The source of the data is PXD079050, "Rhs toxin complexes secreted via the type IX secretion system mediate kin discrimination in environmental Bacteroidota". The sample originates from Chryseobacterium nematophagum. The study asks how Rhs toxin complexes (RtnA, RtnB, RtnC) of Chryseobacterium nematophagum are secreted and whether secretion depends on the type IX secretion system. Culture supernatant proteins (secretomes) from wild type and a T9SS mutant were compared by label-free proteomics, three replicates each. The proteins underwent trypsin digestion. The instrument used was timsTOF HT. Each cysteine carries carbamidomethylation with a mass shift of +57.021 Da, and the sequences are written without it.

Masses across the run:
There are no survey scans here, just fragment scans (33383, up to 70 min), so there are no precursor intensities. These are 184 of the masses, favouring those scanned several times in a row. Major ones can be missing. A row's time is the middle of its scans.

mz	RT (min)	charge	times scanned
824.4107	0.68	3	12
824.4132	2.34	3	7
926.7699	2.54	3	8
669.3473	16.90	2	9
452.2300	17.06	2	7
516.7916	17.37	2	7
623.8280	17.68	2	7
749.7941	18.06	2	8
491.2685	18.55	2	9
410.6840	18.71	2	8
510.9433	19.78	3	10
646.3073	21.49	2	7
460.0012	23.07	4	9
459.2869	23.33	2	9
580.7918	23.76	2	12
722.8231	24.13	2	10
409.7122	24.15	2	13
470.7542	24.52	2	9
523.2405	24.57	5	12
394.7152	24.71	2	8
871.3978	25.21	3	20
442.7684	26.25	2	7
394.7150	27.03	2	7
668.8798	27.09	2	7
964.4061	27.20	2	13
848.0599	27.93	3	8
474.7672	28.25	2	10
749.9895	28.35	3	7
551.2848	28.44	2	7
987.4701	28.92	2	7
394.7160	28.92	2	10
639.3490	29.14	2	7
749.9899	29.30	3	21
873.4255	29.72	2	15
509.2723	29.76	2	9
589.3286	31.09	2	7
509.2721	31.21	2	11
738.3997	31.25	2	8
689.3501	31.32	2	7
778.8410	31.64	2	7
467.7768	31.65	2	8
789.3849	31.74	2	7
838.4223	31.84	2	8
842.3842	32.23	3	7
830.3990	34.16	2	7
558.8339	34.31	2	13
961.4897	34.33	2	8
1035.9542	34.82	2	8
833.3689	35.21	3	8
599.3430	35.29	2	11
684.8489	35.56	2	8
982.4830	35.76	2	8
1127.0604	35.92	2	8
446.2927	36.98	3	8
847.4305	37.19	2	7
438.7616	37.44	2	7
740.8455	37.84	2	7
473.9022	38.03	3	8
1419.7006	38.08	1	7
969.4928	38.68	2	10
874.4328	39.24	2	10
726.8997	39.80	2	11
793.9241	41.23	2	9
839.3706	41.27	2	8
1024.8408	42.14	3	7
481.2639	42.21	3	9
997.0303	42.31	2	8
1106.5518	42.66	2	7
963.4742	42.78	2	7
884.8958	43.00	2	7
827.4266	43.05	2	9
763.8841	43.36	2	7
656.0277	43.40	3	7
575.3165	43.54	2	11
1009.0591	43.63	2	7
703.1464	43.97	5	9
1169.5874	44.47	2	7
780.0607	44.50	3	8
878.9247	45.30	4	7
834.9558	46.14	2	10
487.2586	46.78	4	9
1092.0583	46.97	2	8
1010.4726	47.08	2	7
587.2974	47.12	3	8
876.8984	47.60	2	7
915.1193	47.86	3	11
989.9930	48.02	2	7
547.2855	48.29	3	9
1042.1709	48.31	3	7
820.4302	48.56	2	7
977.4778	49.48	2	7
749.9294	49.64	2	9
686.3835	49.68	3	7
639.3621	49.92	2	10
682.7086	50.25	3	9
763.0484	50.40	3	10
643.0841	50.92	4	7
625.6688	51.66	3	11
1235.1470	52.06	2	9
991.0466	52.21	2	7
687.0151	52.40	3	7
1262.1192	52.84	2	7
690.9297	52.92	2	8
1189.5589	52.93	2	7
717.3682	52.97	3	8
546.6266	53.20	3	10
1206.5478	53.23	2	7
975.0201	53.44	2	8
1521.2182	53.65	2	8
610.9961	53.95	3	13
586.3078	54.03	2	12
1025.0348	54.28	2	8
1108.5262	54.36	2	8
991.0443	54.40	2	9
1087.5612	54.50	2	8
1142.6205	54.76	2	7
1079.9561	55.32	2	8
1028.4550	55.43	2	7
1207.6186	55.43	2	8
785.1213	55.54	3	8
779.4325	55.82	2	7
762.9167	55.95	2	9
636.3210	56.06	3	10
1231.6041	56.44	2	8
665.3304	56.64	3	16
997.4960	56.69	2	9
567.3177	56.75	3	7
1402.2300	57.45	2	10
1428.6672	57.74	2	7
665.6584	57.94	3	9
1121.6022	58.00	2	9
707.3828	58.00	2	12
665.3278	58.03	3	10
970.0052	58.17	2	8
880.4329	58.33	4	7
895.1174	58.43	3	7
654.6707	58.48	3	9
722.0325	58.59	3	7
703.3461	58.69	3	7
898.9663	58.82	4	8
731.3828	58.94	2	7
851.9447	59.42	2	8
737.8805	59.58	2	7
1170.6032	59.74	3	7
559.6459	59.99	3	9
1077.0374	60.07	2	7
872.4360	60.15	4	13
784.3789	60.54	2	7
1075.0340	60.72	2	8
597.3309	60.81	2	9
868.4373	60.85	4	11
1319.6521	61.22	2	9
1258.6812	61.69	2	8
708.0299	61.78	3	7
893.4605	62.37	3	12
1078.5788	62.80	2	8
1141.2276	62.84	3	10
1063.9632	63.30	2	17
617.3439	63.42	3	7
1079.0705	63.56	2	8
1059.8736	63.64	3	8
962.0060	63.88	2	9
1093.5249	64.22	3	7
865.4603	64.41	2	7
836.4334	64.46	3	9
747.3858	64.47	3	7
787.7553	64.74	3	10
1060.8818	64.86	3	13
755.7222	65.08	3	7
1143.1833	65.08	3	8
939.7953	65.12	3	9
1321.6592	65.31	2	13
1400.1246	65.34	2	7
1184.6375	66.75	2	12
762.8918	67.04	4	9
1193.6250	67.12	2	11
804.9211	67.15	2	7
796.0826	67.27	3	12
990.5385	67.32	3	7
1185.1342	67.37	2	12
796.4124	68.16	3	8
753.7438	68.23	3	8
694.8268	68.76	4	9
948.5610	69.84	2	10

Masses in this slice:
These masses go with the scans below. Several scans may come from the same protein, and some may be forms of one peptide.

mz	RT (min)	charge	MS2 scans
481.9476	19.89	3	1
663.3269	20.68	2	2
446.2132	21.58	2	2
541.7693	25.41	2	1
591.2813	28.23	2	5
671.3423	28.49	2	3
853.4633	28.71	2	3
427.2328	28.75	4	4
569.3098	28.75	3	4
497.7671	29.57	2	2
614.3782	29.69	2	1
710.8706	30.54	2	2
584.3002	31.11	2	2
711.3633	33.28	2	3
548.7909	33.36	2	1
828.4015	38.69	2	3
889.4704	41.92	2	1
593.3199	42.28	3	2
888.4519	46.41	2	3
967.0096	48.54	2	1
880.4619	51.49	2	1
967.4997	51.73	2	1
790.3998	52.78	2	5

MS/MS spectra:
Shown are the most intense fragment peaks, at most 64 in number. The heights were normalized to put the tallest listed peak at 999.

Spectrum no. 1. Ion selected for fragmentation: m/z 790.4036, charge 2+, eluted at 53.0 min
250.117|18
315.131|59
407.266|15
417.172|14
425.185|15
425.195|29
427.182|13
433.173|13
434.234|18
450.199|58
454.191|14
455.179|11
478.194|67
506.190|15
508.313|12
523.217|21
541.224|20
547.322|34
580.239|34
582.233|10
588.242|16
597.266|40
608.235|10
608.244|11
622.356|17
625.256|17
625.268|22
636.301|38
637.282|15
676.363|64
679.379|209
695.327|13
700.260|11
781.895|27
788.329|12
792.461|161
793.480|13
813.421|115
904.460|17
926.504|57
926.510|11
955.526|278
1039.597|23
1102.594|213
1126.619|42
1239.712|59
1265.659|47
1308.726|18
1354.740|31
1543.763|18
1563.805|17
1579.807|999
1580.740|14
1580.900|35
Annotated peaks: y3 +FLK 407.266; y4 +T 508.313; y5 +N 622.356; y6 +G 679.379; y7 +L 792.461; y8 +Y 955.526; y9 +F 1102.594; y10 +Y 1265.659; b3 +AEN 315.131; b4 +Y 478.194; b5 +F 625.256; b6 +Y 788.329; b5-17 608.235; a4 450.199; a5 597.266; internal NYF 425.185; internal NYFY 588.242
What it could be:
#1 AENYFYLGNTFLK [good, 90%]

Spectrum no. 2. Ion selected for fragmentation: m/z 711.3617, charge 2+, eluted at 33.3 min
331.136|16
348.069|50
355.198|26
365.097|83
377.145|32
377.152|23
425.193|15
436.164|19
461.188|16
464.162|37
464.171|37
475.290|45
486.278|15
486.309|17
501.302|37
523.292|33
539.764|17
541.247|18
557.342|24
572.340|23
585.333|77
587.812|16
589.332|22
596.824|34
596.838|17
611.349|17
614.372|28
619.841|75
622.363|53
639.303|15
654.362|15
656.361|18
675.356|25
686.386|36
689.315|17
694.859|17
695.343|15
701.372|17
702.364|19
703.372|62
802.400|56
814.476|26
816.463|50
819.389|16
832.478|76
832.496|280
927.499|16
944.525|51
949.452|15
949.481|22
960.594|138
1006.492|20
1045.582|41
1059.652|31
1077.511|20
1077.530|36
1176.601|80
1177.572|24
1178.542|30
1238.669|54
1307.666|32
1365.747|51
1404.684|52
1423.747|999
Annotated peaks: y4 501.302; y5 +A 572.340; y7 +MI 816.463; y8 +Q 944.525; y9^2+ +T 523.292; y10^2+ +F 596.824; y11 +N(deam) 1307.666; b3 +NN(deam)F 377.145; b10 1178.542; y3-18 355.198; y8-17 927.499; y10-18^2+ 587.812
What it could be:
#1 NN(deam)FTQMIAKEPK [fair, 80%]
#2 N(deam)NFTQMIAKEPK [speculative, 10%]
Positional isomers that this scan does not fully resolve.

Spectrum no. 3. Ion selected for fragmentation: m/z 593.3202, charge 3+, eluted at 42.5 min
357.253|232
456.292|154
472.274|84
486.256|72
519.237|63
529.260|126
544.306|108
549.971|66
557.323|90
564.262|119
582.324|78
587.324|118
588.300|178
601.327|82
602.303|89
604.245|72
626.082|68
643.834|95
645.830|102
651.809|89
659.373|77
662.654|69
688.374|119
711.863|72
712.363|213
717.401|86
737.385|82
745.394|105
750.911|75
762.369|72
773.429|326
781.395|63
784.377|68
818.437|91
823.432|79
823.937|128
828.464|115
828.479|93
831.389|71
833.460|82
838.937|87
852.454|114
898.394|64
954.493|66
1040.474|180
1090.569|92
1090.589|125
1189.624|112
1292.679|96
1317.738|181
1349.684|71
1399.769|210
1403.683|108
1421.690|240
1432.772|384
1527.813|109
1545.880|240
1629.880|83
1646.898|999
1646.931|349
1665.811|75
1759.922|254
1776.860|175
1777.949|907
Annotated peaks: y3 +PIK 357.253; y4 +D 472.274; y5 +E 601.327; y7 +KV 828.479; y9 +FD 1090.569; y10 +V 1189.624; y11 +K 1317.738; y11^2+ 659.373; y12 +D 1432.772; y13 +L 1545.880; y13^2+ 773.429; y14 +T 1646.898; b6 688.374; b12 1421.690; y13-18 1527.813; y14-17 1629.880; b12-18 1403.683; precursor-18^3+ 587.324; precursor 1777.949
What it could be:
#1 MTLDKVFDKVEDPIK [firm, 99%]

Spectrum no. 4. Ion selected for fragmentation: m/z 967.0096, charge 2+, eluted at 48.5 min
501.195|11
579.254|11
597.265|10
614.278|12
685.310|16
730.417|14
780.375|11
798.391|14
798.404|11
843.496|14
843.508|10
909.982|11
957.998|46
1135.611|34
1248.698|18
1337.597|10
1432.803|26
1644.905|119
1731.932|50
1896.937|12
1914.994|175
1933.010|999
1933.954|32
Annotated peaks: y6 730.417; y7 +L 843.508; y9 +EY 1135.611; y10 +I 1248.698; y12 +LA 1432.803; y14 +PD 1644.905; y15 +S 1731.932; y16^2+ +S 909.982; b5 501.195; b6 +L 614.278; b7 +A 685.310; b8 +I 798.404; precursor-18^2+ 957.998; precursor 1933.010
What it could be:
#1 NSSPDLAIEYLNKAIER [firm, 99%]

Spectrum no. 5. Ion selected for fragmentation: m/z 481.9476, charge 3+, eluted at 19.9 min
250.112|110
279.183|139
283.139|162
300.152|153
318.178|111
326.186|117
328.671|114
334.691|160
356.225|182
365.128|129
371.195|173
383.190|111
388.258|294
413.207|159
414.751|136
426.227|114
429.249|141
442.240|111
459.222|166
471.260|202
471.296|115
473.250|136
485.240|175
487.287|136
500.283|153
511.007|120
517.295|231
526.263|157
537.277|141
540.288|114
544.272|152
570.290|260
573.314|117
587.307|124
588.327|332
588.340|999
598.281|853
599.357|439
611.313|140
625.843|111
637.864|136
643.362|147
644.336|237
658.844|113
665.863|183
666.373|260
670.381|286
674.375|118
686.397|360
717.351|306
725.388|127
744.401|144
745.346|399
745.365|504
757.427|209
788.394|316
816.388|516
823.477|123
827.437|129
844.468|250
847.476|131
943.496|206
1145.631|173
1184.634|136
Annotated peaks: y3 +IQK 388.258; y4 +E 517.295; y5 +A 588.340; y9^2+ 487.287; y11 +GD 1145.631; y11^2+ 573.314; y13^2+ +GK 665.863; b4 356.225; b5 +D 471.260; b6 +K 599.357; b7 +S 686.397; b8 +A 757.427; y4-17 500.283; y6-17 670.381; b7-18^2+ 334.691; internal EIQ 371.195; internal KGDK 429.249
What it could be:
#1 LGKGDKSAVAEIQK [firm, 99%]

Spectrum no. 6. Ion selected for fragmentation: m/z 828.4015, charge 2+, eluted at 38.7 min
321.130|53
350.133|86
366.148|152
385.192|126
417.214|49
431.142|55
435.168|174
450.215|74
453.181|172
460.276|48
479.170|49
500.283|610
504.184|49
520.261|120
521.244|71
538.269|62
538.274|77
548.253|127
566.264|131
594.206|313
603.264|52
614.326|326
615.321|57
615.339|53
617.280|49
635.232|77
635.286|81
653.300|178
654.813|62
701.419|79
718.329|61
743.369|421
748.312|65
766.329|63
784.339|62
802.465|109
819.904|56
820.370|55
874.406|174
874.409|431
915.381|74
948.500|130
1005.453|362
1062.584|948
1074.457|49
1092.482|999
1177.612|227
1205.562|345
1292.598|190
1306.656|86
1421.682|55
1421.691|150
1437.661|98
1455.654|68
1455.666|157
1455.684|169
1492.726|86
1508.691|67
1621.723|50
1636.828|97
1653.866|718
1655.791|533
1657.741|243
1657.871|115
Annotated peaks: y4 460.276; y6 +QL 701.419; y7 +T 802.465; y9 +PY 1062.584; y10 +D 1177.612; y11 +E 1306.656; y12 +D 1421.682; y13 +A 1492.726; b3 +YAD 350.133; b5 +ED 594.206; y8-17 948.500; precursor 1655.791
What it could be:
#1 YADEDPYTQLEIAK [firm, 99%]
Probable second peptide in the scan: MAYSLSMMENPQQK (2+), giving b3 366.148; b4 453.181; y4 500.283; b5 566.264; y5 614.326; b6 653.300; y6 743.369; b7 784.339; y7 874.409; b8 915.381; y8 1005.453; y9 1092.482; y10 1205.562; y11 1292.598; y12 1455.666

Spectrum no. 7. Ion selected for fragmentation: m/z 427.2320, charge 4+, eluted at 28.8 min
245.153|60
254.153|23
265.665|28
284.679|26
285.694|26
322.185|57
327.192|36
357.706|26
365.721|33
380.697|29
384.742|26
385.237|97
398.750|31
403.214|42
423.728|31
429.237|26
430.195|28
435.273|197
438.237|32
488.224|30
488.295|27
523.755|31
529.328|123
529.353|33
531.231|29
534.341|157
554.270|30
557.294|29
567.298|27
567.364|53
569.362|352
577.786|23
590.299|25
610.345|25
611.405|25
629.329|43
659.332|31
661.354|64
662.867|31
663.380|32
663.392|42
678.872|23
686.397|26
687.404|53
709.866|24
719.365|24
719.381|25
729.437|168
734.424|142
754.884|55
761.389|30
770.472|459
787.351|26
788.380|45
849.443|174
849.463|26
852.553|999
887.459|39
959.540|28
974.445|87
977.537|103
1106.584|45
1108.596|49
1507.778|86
Annotated peaks: y2 +FR 322.185; y3 +L 435.273; y4 +V 534.341; y5 +E 663.380; y6 +A 734.424; y7 +D 849.443; y8 +K 977.537; y9 +E 1106.584; y11^2+ +SK 661.354; y13 +AD 1507.778; b8^2+ 429.237; y8-18 959.540; y12-18^2+ 709.866; b11-18^2+ 577.786
What it could be:
#1 VVADSKEKDAEVLFR [firm, 99%]

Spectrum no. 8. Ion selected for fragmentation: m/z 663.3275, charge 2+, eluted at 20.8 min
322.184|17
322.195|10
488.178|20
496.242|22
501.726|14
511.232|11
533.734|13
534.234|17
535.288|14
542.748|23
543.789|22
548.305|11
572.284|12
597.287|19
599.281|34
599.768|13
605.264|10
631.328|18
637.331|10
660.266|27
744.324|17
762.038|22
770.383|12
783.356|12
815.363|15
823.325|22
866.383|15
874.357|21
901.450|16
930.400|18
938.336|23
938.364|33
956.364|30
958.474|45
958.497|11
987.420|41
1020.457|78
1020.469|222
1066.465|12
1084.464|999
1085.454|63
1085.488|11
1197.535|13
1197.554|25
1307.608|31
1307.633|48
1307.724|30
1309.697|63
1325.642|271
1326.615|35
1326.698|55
Annotated peaks: y4 496.242; y5 +T 597.287; y6 +M(ox) 744.324; y7 +A 815.363; y8 +D 930.400; y9 +G 987.420; y10 +P 1084.464; y11 +I 1197.554; y11^2+ 599.281; b9 901.450; y10-64 1020.469; y10-18 1066.465; y10-18^2+ 533.734; precursor-64^2+ 631.328; precursor 1325.642; y10-18^2+ isotope 534.234
What it could be:
#1 KIPGDAM(ox)TAYDK [firm, 99%]

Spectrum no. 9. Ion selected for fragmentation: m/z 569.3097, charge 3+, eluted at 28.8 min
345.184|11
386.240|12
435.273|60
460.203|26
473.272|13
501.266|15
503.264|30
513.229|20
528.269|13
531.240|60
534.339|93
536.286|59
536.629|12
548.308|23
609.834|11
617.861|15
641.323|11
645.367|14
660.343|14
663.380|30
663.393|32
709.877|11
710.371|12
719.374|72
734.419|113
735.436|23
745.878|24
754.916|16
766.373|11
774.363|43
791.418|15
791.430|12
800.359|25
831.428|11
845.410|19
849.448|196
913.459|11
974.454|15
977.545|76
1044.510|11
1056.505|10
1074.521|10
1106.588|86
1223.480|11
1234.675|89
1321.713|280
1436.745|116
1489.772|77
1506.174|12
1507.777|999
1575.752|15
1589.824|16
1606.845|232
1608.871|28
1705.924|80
The same neutral mass as scan 7, at another charge and at about the same time. The peaks in common include scan 7's y3, y4, y5, y6, y7, y8, y9 and y13.
Annotated peaks: y3 +LFR 435.273; y4 +V 534.339; y5 +E 663.380; y6 +A 734.419; y7 +D 849.448; y8 +K 977.545; y9 +E 1106.588; y10 +K 1234.675; y11 +S 1321.713; y12 +D 1436.745; y13 +A 1507.777; y13^3+ 503.264; y14 +V 1606.845; y14^3+ 536.286; y5-18 645.367; y7-18 831.428; y12-18^2+ 709.877; y13-18 1489.772; y13-17^2+ 745.878; y14-17 1589.824; precursor 1705.924; internal KEK 386.240; internal DSKE 460.203; internal SKEK 473.272; internal KEKD 501.266
What it could be:
#1 VVADSKEKDAEVLFR [firm, 99%]

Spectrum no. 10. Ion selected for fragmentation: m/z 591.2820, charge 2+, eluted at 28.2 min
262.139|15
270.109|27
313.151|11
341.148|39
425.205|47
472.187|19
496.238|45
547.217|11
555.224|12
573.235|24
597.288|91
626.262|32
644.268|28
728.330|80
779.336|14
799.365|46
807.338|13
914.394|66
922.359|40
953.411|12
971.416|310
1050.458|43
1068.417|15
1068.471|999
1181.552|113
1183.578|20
Annotated peaks: y2 +DK 262.139; y3 +Y 425.205; y4 +A 496.238; y5 +T 597.288; y6 +M 728.330; y7 +A 799.365; y8 +D 914.394; y9 +G 971.416; y10 +P 1068.471; y9-18 953.411; y10-18 1050.458; precursor 1181.552; internal PGD 270.109; internal PGDA 341.148; internal PGDAM 472.187; internal PGDAMT 573.235
What it could be:
#1 IPGDAMTAYDK [firm, 99%]

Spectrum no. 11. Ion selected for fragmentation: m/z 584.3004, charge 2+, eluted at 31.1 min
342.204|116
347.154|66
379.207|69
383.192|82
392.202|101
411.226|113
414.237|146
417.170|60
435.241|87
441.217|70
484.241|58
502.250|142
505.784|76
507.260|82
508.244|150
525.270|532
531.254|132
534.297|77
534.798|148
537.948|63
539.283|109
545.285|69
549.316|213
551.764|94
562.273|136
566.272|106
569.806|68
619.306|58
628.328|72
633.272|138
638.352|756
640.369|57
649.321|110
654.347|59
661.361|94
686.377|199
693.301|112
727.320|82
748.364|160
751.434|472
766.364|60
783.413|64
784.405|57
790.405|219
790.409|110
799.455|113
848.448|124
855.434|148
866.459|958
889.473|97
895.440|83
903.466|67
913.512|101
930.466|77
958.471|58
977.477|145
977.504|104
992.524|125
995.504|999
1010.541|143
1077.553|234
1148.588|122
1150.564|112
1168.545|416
Annotated peaks: y3 +YTK 411.226; y4 +N 525.270; y5 +I 638.352; y6 +L 751.434; y7 +D 866.459; y8 +Q(deam) 995.504; y4-18 507.260; y4-17 508.244; y7-18 848.448; y8-18 977.504; internal DLI 342.204
What it could be:
#1 ATQ(deam)DLINYTK [firm, 99%]

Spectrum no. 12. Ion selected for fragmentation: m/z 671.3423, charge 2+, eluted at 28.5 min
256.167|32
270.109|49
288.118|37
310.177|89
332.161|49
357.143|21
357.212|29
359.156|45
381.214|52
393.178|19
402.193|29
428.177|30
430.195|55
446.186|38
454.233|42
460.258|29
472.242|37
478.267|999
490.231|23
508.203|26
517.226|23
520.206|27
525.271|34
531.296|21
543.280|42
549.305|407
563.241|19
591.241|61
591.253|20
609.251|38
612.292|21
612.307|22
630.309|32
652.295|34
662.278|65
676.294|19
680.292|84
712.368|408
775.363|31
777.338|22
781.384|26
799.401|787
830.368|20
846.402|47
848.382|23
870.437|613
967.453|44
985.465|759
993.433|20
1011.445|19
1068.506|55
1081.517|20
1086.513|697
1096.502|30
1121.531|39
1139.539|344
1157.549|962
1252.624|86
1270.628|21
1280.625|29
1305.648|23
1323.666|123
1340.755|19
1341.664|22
Annotated peaks: y2 +YK 310.177; y3 +A 381.214; y4 +P 478.267; y5 +A 549.305; y6 +Y 712.368; y7 +S 799.401; y8 +A 870.437; y9 +D 985.465; y10 +T 1086.513; y11 +A 1157.549; y12 +I 1270.628; b3 +AIA 256.167; b4 +T 357.212; b5 +D 472.242; b6 +A 543.280; b7 +S 630.309; y4-18 460.258; y7-18 781.384; y9-18 967.453; y10-18 1068.506; y11-18 1139.539; y12-18 1252.624; b5-18 454.233; b6-18 525.271; b8-18 775.363; b9-18 846.402; precursor 1341.664; internal ATD-18 270.109; internal ATD 288.118; internal YAP 332.161; internal ATDA 359.156; internal ASYA 393.178
What it could be:
#1 AIATDASYAPAYK [firm, 99%]

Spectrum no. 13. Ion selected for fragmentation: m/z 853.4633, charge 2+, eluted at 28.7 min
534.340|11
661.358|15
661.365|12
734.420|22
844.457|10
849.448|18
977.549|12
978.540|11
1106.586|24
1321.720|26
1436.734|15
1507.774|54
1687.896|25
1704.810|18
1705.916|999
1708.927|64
Same neutral mass as scan 9, in a different charge state and at about the same time. Recurring here: scan 9's y4, y6, y7, y8, y9, y11, y12 and y13.
Annotated peaks: y4 534.340; y6 +AE 734.420; y7 +D 849.448; y8 +K 977.549; y9 +E 1106.586; y11 +SK 1321.720; y11^2+ 661.358; y12 +D 1436.734; y13 +A 1507.774; precursor-18^2+ 844.457; precursor 1705.916
What it could be:
#1 VVADSKEKDAEVLFR [firm, 99%]

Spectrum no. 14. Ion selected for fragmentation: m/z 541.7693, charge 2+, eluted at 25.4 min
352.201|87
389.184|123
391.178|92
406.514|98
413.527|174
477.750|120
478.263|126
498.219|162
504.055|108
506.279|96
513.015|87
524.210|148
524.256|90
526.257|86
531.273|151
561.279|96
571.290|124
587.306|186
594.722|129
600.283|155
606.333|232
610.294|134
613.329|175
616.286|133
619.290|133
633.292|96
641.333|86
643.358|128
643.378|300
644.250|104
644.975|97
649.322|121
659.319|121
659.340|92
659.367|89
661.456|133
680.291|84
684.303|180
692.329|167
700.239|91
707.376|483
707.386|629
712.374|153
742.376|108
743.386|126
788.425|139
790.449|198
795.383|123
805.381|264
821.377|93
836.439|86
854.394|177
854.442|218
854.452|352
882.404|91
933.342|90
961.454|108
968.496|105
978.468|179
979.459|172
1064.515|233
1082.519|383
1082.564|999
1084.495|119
Annotated peaks: y4 478.263; y5 +Q 606.333; y6 +T 707.376; y7 +F 854.442; y8 +N 968.496; y6-64 643.378; y7-64 790.449; y7-18 836.439
What it could be:
#1 NNFTQM(ox)IAK [good, 90%]

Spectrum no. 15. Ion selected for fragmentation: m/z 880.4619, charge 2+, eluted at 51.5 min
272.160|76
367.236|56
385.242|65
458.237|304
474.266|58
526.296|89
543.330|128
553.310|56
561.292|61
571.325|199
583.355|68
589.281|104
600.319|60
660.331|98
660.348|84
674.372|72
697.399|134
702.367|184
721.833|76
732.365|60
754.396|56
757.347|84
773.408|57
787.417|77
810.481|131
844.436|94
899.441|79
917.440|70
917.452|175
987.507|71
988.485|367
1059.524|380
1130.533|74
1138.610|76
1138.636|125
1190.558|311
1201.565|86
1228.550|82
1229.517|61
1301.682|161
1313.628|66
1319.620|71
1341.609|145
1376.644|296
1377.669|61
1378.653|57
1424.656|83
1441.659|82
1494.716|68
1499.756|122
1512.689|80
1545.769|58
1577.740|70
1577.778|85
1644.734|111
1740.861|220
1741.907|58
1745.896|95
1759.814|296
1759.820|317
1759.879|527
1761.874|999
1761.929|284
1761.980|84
Annotated peaks: y4 474.266; y5 +W 660.348; y8 +AQQ 987.507; b3 +IGT 272.160; b4 +L 385.242; b5 +W 571.325; b6 +M 702.367; b7 +A 773.408; b8 +A 844.436; y7-17 899.441; b4-18 367.236; b5-18 553.310; a5 543.330; a6 674.372
What it could be:
#1 IGTLWMAAQQWQQAK [good, 90%]

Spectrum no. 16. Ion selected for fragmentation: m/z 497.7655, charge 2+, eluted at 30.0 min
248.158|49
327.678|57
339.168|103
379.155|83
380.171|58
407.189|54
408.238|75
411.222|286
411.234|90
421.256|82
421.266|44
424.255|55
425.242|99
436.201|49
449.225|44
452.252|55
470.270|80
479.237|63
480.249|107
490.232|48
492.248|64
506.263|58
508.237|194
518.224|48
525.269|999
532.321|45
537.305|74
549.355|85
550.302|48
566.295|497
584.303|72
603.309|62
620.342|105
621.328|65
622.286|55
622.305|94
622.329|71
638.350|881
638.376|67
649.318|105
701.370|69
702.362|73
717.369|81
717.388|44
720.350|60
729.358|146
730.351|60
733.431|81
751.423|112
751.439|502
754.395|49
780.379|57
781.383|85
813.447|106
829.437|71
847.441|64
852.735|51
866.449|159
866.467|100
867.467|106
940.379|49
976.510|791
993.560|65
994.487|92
Relative to scan 11, the neutral mass is about 173.07 Da lighter. Shared peaks include scan 11's y3, y4, y5, y6 and y7.
Annotated peaks: y2 +TK 248.158; y3 +Y 411.222; y4 +N 525.269; y5 +I 638.350; y6 +L 751.439; y7 +D 866.467; b5 584.303; y4-17 508.237; y5-18 620.342; y5-17 621.328; y6-18 733.431; b3-18 339.168; b4-18 452.252; b5-18 566.295; b6-18 729.358; b6-17 730.351; internal INYT 492.248; y7 isotope 867.467
What it could be:
#1 QDLINYTK [firm, 99%]

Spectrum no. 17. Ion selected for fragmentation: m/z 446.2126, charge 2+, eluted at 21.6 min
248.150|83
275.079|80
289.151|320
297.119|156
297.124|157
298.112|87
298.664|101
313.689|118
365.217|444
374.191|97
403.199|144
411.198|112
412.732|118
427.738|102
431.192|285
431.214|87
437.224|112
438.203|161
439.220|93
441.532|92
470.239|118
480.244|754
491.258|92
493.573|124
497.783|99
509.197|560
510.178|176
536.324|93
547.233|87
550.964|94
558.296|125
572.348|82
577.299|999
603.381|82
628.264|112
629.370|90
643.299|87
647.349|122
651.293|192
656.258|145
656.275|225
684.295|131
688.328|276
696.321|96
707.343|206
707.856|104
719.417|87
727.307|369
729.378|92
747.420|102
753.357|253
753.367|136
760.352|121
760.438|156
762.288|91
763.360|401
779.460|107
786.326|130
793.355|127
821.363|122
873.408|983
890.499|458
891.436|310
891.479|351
Annotated peaks: y3 +FAK 365.217; y4 +D 480.244; y5 +P 577.299; y5^2+ 289.151; y7 +GE 763.360; y6-18 688.328; b3-18 297.119; b5-18 509.197; b5-17 510.178; b7-18 727.307; internal PDFA 431.192
What it could be:
#1 QGEPDFAK [firm, 98%]

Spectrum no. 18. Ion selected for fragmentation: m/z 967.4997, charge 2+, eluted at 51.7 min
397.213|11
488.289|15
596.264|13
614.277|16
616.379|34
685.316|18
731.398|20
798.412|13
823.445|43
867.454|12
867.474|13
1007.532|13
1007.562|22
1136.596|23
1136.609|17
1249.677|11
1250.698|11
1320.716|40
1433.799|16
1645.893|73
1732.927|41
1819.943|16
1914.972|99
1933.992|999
Compared with scan 4, this peptide measures about 0.98 Da heavier. Recurring here: scan 4's b6, b7 and b8. Shifted by that mass: scan 4's y6 to 731.398, y9 to 1136.596, y10 to 1249.677, y12 to 1433.799, y14 to 1645.893.
Annotated peaks: y4 488.289; y5 +K 616.379; y6 +N(deam) 731.398; y8 +YL 1007.562; y9 +E 1136.596; y10 +I 1249.677; y11 +A 1320.716; y12 +L 1433.799; y14 +PD 1645.893; y14^2+ 823.445; y15 +S 1732.927; y16 +S 1819.943; b6 614.277; b7 +A 685.316; b8 +I 798.412; b6-18 596.264; precursor 1933.992
What it could be:
#1 NSSPDLAIEYLN(deam)KAIER [firm, 98%]

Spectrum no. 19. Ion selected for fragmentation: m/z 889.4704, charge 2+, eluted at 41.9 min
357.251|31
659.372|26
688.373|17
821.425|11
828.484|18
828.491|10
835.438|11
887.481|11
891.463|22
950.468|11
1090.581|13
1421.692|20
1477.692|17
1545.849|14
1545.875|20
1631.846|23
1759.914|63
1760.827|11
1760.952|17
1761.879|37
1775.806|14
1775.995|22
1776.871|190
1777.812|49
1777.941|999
The same neutral mass as scan 3, in a different charge state. Recurring here: scan 3's b6, b12, y3, y7, y9, y11^2+ and y13.
Annotated peaks: y3 +PIK 357.251; y7 828.484; y9 +FD 1090.581; y11^2+ +KV 659.372; y13 +LD 1545.849; b6 688.373; b7 +F 835.438; b8 +D 950.468; b12 1421.692; b14 +PI 1631.846; precursor 1777.941
What it could be:
#1 MTLDKVFDKVEDPIK [good, 90%]

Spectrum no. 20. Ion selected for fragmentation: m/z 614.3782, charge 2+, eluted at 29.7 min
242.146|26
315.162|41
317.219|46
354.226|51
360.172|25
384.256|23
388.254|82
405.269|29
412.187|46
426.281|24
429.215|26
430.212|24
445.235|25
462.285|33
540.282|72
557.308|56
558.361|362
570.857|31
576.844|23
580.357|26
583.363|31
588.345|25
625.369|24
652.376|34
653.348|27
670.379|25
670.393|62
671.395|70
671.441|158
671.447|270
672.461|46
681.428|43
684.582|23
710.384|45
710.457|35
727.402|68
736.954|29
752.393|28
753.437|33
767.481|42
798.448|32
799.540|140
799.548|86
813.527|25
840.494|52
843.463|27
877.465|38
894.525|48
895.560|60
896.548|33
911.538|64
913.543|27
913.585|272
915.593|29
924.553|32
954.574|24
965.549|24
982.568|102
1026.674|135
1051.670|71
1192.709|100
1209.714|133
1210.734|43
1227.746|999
Annotated peaks: y3 +AVK 317.219; y4 +A 388.254; y6 +GL 558.361; y7 +I 671.447; y8 +K 799.540; y9 +N 913.585; y10 +L 1026.674; y11^2+ +N 570.857; b3 +SNL 315.162; b4 +N 429.215; b5 +K 557.308; b6 +I 670.393; b7 +G 727.402; b8 +L 840.494; b9 +A 911.538; b10 +A 982.568; y9-17 896.548; b4-17 412.187; b5-17 540.282; b6-18 652.376; b7-17 710.384; b10-17 965.549; a10 954.574; precursor 1227.746
What it could be:
#1 SNLNKIGLAAVK [firm, 99%]

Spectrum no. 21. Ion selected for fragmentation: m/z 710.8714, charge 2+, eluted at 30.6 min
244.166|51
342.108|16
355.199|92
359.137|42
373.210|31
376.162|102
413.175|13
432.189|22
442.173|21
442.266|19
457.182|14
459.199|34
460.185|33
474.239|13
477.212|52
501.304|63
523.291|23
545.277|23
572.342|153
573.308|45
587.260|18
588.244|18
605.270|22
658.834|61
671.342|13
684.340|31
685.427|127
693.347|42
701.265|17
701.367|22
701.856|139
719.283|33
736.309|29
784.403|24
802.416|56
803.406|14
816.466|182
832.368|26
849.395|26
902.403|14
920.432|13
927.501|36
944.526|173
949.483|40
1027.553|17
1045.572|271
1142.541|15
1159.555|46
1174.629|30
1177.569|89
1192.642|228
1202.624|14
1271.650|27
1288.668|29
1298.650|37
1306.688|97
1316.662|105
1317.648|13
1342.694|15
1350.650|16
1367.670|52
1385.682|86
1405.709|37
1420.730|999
Against scan 14, this peptide measures about 338.20 Da heavier. Shifted by that mass: that scan's y4 to 816.466 (y7 here), y5 to 944.526 (y8 here), y6 to 1045.572 (y9 here), y7 to 1192.642 (y10 here), y8 to 1306.688 (y11 here).
Annotated peaks: y2 +PK 244.166; y3 +E 373.210; y4 +K 501.304; y5 +A 572.342; y6 +I 685.427; y7 +M 816.466; y8 +Q 944.526; y9 +T 1045.572; y9^2+ 523.291; y10 +F 1192.642; y11 +N 1306.688; b3 +NNF 376.162; b4 +T 477.212; b5 +Q 605.270; b6 +M 736.309; b7 +I 849.395; b8 +A 920.432; b10 +KE 1177.569; y3-18 355.199; y8-17 927.501; y10-18 1174.629; y11-18 1288.668; b3-17 359.137; b4-18 459.199; b4-17 460.185; b5-18 587.260; b5-17 588.244; b6-17 719.283; b7-17 832.368; b10-18 1159.555; precursor-18^2+ 701.856; precursor 1420.730; internal IAKE 442.266; internal TQMI 474.239
What it could be:
#1 NNFTQMIAKEPK [firm, 99%]

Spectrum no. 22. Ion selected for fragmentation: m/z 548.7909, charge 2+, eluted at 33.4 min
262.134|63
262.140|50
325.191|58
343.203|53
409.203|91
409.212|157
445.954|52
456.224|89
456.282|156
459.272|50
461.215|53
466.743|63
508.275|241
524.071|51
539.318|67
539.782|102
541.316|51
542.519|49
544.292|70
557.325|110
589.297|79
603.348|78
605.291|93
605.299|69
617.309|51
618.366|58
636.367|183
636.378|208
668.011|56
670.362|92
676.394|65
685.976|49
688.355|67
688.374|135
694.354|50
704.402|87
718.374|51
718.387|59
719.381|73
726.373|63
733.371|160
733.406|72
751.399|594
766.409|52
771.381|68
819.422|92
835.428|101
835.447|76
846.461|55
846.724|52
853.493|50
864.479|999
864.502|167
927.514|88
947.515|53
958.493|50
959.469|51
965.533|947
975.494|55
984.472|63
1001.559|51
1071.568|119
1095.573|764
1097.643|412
Relative to scan 19, the neutral mass is about 681.36 Da lighter. The peaks in common include that scan's b6 and b7. Moved by the same mass: that scan's y9 to 409.212 (y3 here), y13 to 864.479 (y7 here).
Annotated peaks: y2 +DK 262.140; y3 +F 409.212; y4 +V 508.275; y5 +K 636.367; y6 +D 751.399; y7 +L 864.479; y8 +T 965.533; b4 461.215; b5 +K 589.297; b6 +V 688.374; b7 +F 835.447; y5-18 618.366; y7-18 846.461; y8-18 947.515; b6-18 670.362; precursor-18^2+ 539.782; internal LDKV 456.282
What it could be:
#1 MTLDKVFDK [firm, 99%]

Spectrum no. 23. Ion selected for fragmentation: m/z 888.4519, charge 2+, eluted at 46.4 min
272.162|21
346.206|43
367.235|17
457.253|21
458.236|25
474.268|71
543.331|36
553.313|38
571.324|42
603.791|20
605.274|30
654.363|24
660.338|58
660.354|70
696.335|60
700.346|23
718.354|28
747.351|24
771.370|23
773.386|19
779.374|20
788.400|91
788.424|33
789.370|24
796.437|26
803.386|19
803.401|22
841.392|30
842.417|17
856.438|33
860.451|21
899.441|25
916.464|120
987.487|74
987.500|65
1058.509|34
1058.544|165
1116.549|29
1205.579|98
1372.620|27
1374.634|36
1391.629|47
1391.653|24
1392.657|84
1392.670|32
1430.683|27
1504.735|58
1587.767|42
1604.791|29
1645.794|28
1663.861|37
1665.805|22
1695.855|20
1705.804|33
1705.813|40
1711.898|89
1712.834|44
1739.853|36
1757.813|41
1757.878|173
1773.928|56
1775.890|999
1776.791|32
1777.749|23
Against scan 15, the neutral mass is about 15.98 Da heavier. The peaks in common include that scan's b3, b5, y4, y5 and y8. Moved by the same mass: that scan's b6 to 718.354.
Annotated peaks: y3 +QAK 346.206; y4 +Q 474.268; y5 +W 660.354; y6 +Q 788.400; y7 +Q 916.464; y8 +A 987.500; y9 +A 1058.544; y10 +M(ox) 1205.579; y11 +W 1391.653; y11^2+ 696.335; y12 +L 1504.735; y13^2+ +T 803.401; b3 +IGT 272.162; b5 +LW 571.324; b6 +M(ox) 718.354; b10 1116.549; b12 +WQ 1430.683; y6-17 771.370; y7-17 899.441; y11-17 1374.634; y13-18 1587.767; y14-17 1645.794; b4-18 367.235; b5-18 553.313; b6-64 654.363; b6-18 700.346; b8-64 796.437; b8-18 842.417; a5 543.331; precursor 1775.890
What it could be:
#1 IGTLWM(ox)AAQQWQQAK [firm, 99%]

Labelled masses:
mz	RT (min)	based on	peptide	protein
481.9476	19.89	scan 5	LGKGDKSAVAEIQK	Tetratricopeptide repeat protein (A0A3M7L824)
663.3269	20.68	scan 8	KIPGDAM(ox)TAYDK	Tetratricopeptide repeat protein (A0A3M7L824)
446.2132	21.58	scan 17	QGEPDFAK	Tetratricopeptide repeat protein (A0A3M7L824)
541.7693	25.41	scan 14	NNFTQM(ox)IAK	Tetratricopeptide repeat protein (A0A3M7L824)
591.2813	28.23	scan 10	IPGDAMTAYDK	Tetratricopeptide repeat protein (A0A3M7L824)
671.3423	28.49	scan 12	AIATDASYAPAYK	Tetratricopeptide repeat protein (A0A3M7L824)
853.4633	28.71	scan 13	VVADSKEKDAEVLFR	Tetratricopeptide repeat protein (A0A3M7L824)
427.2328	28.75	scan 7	VVADSKEKDAEVLFR	Tetratricopeptide repeat protein (A0A3M7L824)
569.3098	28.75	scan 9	VVADSKEKDAEVLFR	Tetratricopeptide repeat protein (A0A3M7L824)
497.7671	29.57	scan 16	QDLINYTK	Tetratricopeptide repeat protein (A0A3M7L824)
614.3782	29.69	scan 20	SNLNKIGLAAVK	Tetratricopeptide repeat protein (A0A3M7L824)
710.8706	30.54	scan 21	NNFTQMIAKEPK	Tetratricopeptide repeat protein (A0A3M7L824)
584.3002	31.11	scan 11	ATQ(deam)DLINYTK	Tetratricopeptide repeat protein (A0A3M7L824)
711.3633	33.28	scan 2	NN(deam)FTQMIAKEPK (site uncertain)	Tetratricopeptide repeat protein (A0A3M7L824)
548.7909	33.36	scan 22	MTLDKVFDK	Tetratricopeptide repeat protein (A0A3M7L824)
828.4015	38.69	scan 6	YADEDPYTQLEIAK	Tetratricopeptide repeat protein (A0A3M7L824)
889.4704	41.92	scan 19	MTLDKVFDKVEDPIK	Tetratricopeptide repeat protein (A0A3M7L824)
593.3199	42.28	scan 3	MTLDKVFDKVEDPIK	Tetratricopeptide repeat protein (A0A3M7L824)
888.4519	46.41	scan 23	IGTLWM(ox)AAQQWQQAK	Tetratricopeptide repeat protein (A0A3M7L824)
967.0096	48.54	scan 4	NSSPDLAIEYLNKAIER	Tetratricopeptide repeat protein (A0A3M7L824)
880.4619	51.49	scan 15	IGTLWMAAQQWQQAK	Tetratricopeptide repeat protein (A0A3M7L824)
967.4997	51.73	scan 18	NSSPDLAIEYLN(deam)KAIER	Tetratricopeptide repeat protein (A0A3M7L824)
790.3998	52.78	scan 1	AENYFYLGNTFLK	Tetratricopeptide repeat protein (A0A3M7L824)

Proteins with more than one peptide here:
- Scans 1, 2, 3, 4, 5, 6, 7, 8, 9, 10, 11, 12, 13, 14, 15, 16, 17, 18, 19, 20, 21, 22 and 23: 17 peptides of Tetratricopeptide repeat protein (D1632_17585, A0A3M7L824). These scans cover residues 47-79, 94-134, 145-161, 183-194, 209-223, 229-241, 256-279 and 292-306 of its 549 residues.